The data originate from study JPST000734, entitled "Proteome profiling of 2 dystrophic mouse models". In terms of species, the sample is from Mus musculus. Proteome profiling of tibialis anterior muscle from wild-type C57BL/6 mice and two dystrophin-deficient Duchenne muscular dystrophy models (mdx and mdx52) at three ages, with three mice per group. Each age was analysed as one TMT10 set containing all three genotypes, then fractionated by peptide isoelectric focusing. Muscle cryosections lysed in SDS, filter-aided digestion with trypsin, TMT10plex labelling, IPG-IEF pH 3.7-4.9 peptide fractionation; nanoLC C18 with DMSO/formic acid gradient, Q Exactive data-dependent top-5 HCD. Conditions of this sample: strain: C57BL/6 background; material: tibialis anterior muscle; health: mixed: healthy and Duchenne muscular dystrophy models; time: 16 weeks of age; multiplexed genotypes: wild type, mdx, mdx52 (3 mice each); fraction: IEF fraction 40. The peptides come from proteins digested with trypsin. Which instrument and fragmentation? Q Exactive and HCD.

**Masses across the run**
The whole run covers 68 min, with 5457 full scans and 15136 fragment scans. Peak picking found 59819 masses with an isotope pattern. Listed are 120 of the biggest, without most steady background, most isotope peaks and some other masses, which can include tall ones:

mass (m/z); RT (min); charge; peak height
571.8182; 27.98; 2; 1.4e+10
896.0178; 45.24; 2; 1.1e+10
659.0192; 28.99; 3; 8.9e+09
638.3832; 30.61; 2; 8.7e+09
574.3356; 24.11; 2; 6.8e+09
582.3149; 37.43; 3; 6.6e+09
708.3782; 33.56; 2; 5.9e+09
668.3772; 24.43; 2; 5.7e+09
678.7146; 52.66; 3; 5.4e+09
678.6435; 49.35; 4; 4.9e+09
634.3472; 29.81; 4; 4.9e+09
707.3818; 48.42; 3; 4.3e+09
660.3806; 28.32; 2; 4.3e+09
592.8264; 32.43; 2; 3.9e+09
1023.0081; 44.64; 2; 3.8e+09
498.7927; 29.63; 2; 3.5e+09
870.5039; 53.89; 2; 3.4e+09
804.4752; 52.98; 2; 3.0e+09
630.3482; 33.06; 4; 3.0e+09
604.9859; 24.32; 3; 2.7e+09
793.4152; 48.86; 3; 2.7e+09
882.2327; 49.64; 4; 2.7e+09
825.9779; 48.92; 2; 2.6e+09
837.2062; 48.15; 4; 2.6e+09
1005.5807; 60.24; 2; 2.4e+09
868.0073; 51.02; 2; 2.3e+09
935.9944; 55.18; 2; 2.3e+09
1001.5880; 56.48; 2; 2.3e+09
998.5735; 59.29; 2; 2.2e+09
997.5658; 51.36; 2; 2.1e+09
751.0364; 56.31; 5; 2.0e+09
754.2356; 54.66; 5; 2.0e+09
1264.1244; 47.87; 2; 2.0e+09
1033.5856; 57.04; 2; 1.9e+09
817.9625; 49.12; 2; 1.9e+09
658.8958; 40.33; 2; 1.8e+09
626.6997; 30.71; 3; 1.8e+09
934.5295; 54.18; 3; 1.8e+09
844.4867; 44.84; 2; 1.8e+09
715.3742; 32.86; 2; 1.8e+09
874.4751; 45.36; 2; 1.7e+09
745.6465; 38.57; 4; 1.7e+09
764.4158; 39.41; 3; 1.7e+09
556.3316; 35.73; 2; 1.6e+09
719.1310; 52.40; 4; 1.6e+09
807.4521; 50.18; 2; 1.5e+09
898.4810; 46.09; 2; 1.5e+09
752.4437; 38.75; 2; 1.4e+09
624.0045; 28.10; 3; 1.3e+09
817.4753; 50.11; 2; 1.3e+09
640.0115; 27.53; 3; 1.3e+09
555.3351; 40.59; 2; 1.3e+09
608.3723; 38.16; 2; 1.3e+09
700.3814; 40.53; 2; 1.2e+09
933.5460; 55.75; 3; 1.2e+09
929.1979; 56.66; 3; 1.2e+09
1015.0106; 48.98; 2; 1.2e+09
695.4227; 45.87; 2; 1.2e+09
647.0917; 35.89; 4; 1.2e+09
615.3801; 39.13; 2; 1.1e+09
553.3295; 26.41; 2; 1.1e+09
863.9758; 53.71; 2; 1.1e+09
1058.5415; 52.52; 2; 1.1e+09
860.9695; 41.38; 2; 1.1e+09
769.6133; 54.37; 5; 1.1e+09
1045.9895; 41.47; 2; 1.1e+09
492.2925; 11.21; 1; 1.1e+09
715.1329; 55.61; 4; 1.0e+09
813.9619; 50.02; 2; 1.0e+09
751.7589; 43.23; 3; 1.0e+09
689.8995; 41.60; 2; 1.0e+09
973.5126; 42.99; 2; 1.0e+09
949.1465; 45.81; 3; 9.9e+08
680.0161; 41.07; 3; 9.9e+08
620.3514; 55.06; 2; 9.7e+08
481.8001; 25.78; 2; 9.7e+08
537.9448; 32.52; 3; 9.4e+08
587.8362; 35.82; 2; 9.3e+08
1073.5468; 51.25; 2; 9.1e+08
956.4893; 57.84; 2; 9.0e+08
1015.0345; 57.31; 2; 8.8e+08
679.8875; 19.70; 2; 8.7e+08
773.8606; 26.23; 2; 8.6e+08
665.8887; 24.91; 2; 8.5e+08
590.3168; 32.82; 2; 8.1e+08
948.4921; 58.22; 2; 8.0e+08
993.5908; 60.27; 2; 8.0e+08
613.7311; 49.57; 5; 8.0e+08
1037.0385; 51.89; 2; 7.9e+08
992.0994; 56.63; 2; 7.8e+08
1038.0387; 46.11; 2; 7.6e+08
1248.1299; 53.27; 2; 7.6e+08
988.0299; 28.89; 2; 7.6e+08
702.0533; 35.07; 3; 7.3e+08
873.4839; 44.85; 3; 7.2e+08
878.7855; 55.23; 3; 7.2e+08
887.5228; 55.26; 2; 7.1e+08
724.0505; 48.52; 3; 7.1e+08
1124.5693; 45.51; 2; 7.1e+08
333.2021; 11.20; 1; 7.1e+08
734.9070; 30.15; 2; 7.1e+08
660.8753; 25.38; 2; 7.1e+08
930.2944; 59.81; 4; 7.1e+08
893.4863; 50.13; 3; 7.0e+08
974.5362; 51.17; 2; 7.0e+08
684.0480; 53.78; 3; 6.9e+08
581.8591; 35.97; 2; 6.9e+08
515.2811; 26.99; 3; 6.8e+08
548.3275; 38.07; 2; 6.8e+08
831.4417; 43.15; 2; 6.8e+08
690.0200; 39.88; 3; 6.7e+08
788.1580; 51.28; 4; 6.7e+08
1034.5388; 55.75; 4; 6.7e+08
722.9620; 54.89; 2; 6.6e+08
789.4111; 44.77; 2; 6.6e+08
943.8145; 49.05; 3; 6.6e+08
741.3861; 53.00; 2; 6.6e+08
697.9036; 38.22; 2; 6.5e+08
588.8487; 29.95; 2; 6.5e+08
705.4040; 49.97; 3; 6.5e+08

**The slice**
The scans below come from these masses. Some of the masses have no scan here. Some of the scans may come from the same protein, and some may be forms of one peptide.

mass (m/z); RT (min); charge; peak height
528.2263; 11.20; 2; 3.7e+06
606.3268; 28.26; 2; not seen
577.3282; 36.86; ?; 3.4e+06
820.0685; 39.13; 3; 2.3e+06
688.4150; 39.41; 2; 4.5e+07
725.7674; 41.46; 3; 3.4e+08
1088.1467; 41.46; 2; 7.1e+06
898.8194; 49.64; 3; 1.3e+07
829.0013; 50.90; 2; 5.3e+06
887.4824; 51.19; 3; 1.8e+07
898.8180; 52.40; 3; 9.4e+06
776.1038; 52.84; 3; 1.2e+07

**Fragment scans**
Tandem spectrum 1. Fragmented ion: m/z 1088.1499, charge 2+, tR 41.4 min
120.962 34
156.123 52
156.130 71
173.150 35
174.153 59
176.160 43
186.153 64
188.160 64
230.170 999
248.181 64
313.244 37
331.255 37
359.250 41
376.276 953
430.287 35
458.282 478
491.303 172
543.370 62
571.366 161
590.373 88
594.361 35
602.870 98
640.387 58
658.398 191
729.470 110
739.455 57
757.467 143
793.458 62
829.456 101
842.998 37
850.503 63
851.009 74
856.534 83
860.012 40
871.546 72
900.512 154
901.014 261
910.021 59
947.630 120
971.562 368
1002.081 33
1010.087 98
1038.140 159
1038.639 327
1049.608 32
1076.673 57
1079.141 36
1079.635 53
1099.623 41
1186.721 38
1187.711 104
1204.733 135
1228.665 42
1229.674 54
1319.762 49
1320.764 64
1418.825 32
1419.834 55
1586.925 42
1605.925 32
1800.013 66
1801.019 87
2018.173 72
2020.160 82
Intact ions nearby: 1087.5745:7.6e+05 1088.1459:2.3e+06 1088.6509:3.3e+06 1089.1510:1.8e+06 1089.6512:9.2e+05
Candidates:
#1 [+229.1629]-K[+100.0160]LSVVDQEK[+229.1629]VDK[+229.1629], good
Protein: Beta-enolase (Eno3, P21550)
Peak assignments: 376.28 (y1), 491.30 (y2), 590.37 (y3), 947.63 (y4), 1076.67 (y5), 1204.73 (y6), 602.87 (y6^2), 1319.76 (y7), 1418.83 (y8), 458.28 (b1), 571.37 (b2), 658.40 (b3), 757.47 (b4), 856.53 (b5), 971.56 (b6), 1099.62 (b7), 1228.67 (b8), 793.46 (b9^2), 843.00 (b10^2), 1800.01 (b11), 900.51 (b11^2), 359.25 (y1-NH3), 1186.72 (y6-H2O), 1187.71 (y6-NH3), 594.36 (y6-NH3^2), 1586.93 (y10-H2O), 850.50 (y11-H2O^2), 640.39 (b3-H2O), 739.46 (b4-H2O), 430.29 (a1), 543.37 (a2), 729.47 (a4), 1079.14 (precursor-H2O^2), 1079.64 (precursor-NH3^2), 230.17 (intact tag), 851.01 (y11-H2O^2+i), 901.01 (b11^2+i), 1229.67 (b8+i), 1320.76 (y7+i), 1419.83 (y8+i), 1801.02 (b11+i)

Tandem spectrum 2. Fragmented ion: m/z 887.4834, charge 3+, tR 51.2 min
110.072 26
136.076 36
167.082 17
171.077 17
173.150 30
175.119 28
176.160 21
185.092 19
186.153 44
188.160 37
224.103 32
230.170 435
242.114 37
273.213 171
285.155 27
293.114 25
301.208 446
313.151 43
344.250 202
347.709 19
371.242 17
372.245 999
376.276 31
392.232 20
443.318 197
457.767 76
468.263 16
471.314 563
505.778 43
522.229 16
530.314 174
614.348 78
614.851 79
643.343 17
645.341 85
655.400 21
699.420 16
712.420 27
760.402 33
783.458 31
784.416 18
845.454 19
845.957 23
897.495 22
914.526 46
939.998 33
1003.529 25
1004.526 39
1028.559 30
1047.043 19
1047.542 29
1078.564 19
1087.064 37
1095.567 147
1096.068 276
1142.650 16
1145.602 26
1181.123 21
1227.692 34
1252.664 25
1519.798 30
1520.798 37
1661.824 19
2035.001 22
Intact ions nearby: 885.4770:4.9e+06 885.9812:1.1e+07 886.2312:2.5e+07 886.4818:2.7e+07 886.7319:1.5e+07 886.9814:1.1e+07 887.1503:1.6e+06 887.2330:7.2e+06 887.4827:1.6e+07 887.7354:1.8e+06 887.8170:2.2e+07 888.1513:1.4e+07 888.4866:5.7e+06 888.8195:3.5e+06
Candidates:
#1 [+229.1629]-AAVPSGASTGIYEALELRDGD[-18.0106]K[+229.1629], good
Protein: Beta-enolase (Eno3, P21550) (or a close relative)
Peak assignments: 376.28 (y1), 530.31 (y3), 645.34 (y4), 914.53 (y6), 457.77 (y6^2), 1227.69 (y9), 614.35 (y9^2), 1519.80 (y11), 760.40 (y11^2), 845.45 (y13^2), 1003.53 (y17^2), 1047.04 (y18^2), 1095.57 (y19^2), 301.21 (b1), 372.25 (b2), 471.31 (b3), 655.40 (b5), 712.42 (b6), 783.46 (b7), 1028.56 (b10), 784.42 (y5-NH3), 897.50 (y6-NH3), 1087.06 (y19-NH3^2), 273.21 (a1), 344.25 (a2), 443.32 (a3), 167.08 (internal PS-H2O), 185.09 (internal PS), 224.10 (internal PSG-H2O), 242.11 (internal PSG), 293.11 (internal YE), 313.15 (internal PSGA), 136.08 (Imm-Y), 230.17 (intact tag), 614.85 (y9^2+i), 845.96 (y13^2+i), 1047.54 (y18^2+i), 1096.07 (y19^2+i), 1520.80 (y11+i)

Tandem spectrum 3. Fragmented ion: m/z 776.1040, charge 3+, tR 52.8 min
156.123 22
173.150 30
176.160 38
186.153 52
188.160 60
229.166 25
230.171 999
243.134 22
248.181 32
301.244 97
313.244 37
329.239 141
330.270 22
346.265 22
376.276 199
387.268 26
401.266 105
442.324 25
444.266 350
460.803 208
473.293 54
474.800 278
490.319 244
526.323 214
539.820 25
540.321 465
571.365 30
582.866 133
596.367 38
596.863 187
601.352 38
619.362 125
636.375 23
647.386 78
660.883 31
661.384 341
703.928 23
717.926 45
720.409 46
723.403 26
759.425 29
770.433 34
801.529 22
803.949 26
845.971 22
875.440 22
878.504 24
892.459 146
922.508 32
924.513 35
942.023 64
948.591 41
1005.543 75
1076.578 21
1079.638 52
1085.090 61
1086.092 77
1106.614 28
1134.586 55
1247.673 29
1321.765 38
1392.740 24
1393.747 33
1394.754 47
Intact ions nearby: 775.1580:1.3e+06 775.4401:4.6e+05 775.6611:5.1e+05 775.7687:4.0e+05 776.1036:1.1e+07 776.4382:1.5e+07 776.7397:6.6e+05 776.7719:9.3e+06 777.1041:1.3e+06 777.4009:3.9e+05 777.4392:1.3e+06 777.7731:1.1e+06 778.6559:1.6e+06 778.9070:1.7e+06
Candidates:
#1 [+229.1629]-VDK[+229.1629]FMIELDGTENK[+229.1629], firm
Protein: Beta-enolase (Eno3, P21550)
Peak assignments: 376.28 (y1), 490.32 (y2), 619.36 (y3), 720.41 (y4), 892.46 (y6), 1005.54 (y7), 1134.59 (y8), 1247.67 (y9), 942.02 (y12^2), 329.24 (b1), 444.27 (b2), 801.53 (b3), 401.27 (b3^2), 948.59 (b4), 474.80 (b4^2), 1079.64 (b5), 540.32 (b5^2), 596.86 (b6^2), 1321.77 (b7), 661.38 (b7^2), 717.93 (b8^2), 803.95 (b10^2), 473.29 (y2-NH3), 601.35 (y3-H2O), 759.43 (y5-H2O), 875.44 (y6-NH3), 301.24 (a1), 770.43 (precursor-NH3^3), 243.13 (internal IE), 636.38 (internal K[+229.1629]FM), 230.17 (intact tag)

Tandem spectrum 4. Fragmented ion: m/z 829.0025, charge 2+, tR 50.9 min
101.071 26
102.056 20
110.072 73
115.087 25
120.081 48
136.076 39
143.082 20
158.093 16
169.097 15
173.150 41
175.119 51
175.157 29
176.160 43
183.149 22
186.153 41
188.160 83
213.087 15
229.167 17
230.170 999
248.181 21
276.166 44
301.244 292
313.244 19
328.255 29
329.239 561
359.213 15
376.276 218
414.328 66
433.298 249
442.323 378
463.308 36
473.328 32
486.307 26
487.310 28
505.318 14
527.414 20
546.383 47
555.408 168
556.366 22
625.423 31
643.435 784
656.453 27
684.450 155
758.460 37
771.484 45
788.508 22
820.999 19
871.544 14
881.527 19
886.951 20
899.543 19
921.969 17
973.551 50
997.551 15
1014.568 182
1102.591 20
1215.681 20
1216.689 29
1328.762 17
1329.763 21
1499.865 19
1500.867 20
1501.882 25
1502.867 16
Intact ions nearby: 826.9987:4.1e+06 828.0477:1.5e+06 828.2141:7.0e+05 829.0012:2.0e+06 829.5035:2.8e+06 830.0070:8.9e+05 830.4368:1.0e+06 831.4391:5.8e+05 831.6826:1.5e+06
Candidates:
#1 [+229.1629]-VILESQDPLGK[+229.1629], firm
Protein: tRNA pseudouridine synthase-like 1 (Pusl1, A2ADA5)
Peak assignments: 376.28 (y1), 433.30 (y2), 546.38 (y3), 643.44 (y4), 758.46 (y5), 973.55 (y7), 1102.59 (y8), 1215.68 (y9), 1328.76 (y10), 329.24 (b1), 442.32 (b2), 555.41 (b3), 684.45 (b4), 771.48 (b5), 899.54 (b6), 1014.57 (b7), 625.42 (y4-H2O), 881.53 (b6-H2O), 997.55 (b7-NH3), 301.24 (a1), 414.33 (a2), 527.41 (a3), 656.45 (a4), 871.54 (a6), 213.09 (internal DP), 101.07 (Imm-Q), 102.06 (Imm-E), 230.17 (intact tag), 1216.69 (y9+i), 1329.76 (y10+i)

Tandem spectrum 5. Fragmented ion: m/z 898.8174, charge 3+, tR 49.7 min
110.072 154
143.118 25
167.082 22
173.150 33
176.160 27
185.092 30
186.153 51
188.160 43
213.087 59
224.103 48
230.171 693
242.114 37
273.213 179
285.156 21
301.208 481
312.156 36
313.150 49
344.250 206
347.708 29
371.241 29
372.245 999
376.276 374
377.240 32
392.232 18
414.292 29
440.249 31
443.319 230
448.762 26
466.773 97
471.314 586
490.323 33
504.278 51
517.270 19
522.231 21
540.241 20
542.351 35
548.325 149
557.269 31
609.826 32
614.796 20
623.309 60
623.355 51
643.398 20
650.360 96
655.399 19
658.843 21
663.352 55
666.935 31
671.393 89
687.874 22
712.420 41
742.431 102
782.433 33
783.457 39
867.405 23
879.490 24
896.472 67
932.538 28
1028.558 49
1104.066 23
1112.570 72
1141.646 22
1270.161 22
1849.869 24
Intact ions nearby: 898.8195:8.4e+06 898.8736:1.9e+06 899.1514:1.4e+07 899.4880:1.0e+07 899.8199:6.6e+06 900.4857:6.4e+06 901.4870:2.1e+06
Candidates: unknown

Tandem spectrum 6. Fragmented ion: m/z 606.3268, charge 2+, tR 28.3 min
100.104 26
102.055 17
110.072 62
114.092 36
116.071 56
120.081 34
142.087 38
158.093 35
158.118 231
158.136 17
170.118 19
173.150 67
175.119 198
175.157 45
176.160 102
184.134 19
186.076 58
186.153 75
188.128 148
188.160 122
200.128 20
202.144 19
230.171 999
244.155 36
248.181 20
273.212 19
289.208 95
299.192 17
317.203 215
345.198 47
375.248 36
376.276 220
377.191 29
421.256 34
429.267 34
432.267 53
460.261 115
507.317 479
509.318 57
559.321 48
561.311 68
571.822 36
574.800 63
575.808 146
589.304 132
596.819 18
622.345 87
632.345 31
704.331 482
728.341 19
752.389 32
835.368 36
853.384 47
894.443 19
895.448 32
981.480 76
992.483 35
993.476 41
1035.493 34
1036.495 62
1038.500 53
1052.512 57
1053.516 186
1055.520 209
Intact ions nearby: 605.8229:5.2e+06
Candidates: unknown

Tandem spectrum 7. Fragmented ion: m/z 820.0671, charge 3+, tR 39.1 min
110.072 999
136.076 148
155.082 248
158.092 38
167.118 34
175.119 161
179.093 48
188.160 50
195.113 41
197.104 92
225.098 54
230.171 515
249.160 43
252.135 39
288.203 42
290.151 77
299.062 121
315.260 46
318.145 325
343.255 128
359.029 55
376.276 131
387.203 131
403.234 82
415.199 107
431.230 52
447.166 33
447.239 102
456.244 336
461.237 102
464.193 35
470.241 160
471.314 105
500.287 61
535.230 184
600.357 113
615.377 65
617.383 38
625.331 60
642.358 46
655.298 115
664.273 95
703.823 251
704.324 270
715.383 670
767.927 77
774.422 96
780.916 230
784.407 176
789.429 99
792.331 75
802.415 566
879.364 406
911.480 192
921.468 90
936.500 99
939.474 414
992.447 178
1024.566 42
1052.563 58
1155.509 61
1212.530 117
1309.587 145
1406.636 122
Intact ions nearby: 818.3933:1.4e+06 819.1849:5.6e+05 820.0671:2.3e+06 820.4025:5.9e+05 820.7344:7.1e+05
Candidates:
#1 [+229.1629]-LQEDSHIPPGYISQEAC[+57.0215]ER, firm
Protein: TRIO and F-actin-binding protein (Triobp, Q99KW3)
Peak assignments: 175.12 (y1), 464.19 (y3), 535.23 (y4), 664.27 (y5), 792.33 (y6), 879.36 (y7), 992.45 (y8), 1155.51 (y9), 1212.53 (y10), 1309.59 (y11), 655.30 (y11^2), 1406.64 (y12), 703.82 (y12^2), 343.26 (b1), 471.31 (b2), 600.36 (b3), 715.38 (b4), 802.42 (b5), 939.47 (b6), 470.24 (b6^2), 1052.56 (b7), 158.09 (y1-NH3), 447.17 (y3-NH3), 784.41 (b5-H2O), 921.47 (b6-H2O), 461.24 (b6-H2O^2), 315.26 (a1), 774.42 (a5), 911.48 (a6), 1024.57 (a7), 155.08 (internal PG), 167.12 (internal PP-CO), 195.11 (internal PP), 197.10 (internal SH-CO), 225.10 (internal SH), 252.14 (internal PPG), 318.15 (internal PGY), 415.20 (internal PPGY), 431.23 (internal PGYI), 110.07 (Imm-H), 136.08 (Imm-Y), 230.17 (intact tag), 704.32 (y12^2+i)

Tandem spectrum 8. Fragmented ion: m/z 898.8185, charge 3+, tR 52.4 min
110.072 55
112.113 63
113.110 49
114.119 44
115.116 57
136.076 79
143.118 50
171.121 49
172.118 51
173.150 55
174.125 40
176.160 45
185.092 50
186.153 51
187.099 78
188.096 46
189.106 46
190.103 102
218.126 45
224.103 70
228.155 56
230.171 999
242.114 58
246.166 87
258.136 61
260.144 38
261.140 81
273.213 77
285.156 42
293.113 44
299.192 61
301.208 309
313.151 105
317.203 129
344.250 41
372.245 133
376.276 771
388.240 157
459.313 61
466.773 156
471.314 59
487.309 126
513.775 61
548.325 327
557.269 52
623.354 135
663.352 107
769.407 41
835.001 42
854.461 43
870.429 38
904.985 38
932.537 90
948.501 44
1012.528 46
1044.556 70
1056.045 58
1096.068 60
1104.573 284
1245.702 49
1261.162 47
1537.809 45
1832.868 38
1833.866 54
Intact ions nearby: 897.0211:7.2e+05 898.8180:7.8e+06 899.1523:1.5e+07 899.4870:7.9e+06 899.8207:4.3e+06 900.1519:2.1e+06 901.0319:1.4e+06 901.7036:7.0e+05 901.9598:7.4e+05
Candidates: unknown

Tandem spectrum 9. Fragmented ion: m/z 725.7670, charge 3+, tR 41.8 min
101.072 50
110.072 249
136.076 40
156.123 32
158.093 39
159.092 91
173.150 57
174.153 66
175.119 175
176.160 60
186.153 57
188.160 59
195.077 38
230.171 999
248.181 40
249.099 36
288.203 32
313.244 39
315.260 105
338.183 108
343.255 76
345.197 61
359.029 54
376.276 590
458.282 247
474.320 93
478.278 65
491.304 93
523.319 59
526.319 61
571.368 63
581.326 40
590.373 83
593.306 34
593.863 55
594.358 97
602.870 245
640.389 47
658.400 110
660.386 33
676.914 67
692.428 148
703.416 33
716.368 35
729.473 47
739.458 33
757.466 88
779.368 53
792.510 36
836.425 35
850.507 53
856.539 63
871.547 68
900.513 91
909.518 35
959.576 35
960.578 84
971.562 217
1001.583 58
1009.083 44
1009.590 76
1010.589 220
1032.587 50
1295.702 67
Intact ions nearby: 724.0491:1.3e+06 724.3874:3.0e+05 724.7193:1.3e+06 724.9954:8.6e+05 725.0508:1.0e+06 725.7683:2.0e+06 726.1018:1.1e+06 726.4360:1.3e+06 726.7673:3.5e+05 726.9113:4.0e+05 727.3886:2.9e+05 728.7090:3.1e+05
The same neutral mass as scan 1, at another charge and at about the same time. Recurring here: scan 1's b4, b5, b6, b11^2, y1, y2, y3 and y6^2.
Candidates:
#1 [+229.1629]-K[+100.0160]LSVVDQEK[+229.1629]VDK[+229.1629], good
Protein: Beta-enolase (Eno3, P21550)
Peak assignments: 376.28 (y1), 491.30 (y2), 590.37 (y3), 474.32 (y4^2), 602.87 (y6^2), 660.39 (y7^2), 458.28 (b1), 571.37 (b2), 658.40 (b3), 757.47 (b4), 856.54 (b5), 971.56 (b6), 900.51 (b11^2), 593.86 (y6-H2O^2), 594.36 (y6-NH3^2), 850.51 (y11-H2O^2), 640.39 (b3-H2O), 739.46 (b4-H2O), 729.47 (a4), 101.07 (Imm-Q), 230.17 (intact tag)

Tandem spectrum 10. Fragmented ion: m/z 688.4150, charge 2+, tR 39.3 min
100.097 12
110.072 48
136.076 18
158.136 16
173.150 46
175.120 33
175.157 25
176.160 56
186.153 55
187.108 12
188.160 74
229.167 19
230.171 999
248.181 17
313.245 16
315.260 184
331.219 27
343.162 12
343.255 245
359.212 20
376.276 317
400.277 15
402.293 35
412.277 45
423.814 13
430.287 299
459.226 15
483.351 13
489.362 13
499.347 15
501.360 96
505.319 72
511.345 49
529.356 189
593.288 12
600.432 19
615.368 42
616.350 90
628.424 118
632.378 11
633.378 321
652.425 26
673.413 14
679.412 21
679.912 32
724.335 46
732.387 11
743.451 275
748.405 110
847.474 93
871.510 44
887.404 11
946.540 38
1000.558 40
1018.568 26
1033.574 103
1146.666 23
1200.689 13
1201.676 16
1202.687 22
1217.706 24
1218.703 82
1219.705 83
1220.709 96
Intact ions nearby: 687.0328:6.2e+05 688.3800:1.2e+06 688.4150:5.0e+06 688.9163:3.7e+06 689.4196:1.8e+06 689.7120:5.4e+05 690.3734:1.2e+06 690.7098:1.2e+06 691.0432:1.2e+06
Candidates:
#1 [+229.1629]-LSVVDQEK[+229.1629], firm
Protein: Beta-enolase (Eno3, P21550)
Peak assignments: 376.28 (y1), 505.32 (y2), 633.38 (y3), 748.41 (y4), 847.47 (y5), 946.54 (y6), 1033.57 (y7), 343.26 (b1), 430.29 (b2), 529.36 (b3), 628.42 (b4), 743.45 (b5), 871.51 (b6), 1000.56 (b7), 615.37 (y3-H2O), 616.35 (y3-NH3), 412.28 (b2-H2O), 511.35 (b3-H2O), 315.26 (a1), 402.29 (a2), 501.36 (a3), 600.43 (a4), 679.41 (precursor-H2O^2), 187.11 (internal SV), 343.16 (internal VDQ), 230.17 (intact tag), 679.91 (precursor-H2O^2+i)

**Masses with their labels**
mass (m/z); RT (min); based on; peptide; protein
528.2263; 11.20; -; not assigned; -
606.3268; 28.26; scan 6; not assigned; -
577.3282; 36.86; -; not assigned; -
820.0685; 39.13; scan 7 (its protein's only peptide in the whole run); [+229.1629]-LQEDSHIPPGYISQEAC[+57.0215]ER; Triobp (rests on one peptide)
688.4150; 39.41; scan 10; [+229.1629]-LSVVDQEK[+229.1629]; Eno3
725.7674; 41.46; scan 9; [+229.1629]-K[+100.0160]LSVVDQEK[+229.1629]VDK[+229.1629]; Eno3
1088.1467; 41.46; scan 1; [+229.1629]-K[+100.0160]LSVVDQEK[+229.1629]VDK[+229.1629]; Eno3
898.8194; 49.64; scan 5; not assigned; -
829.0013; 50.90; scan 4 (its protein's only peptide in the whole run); [+229.1629]-VILESQDPLGK[+229.1629]; Pusl1 (rests on one peptide)
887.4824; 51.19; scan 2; [+229.1629]-AAVPSGASTGIYEALELRDGD[-18.0106]K[+229.1629]; Eno3 (or a close relative)
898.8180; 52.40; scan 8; not assigned; -
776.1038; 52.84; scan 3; [+229.1629]-VDK[+229.1629]FMIELDGTENK[+229.1629]; Eno3

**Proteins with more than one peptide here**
- Scans 1, 2, 3, 9 and 10: 4 peptides of Beta-enolase (Eno3, P21550). These scans cover residues 33-54 and 81-103 of its 434 residues. 1 of the peptides could also come from a close relative.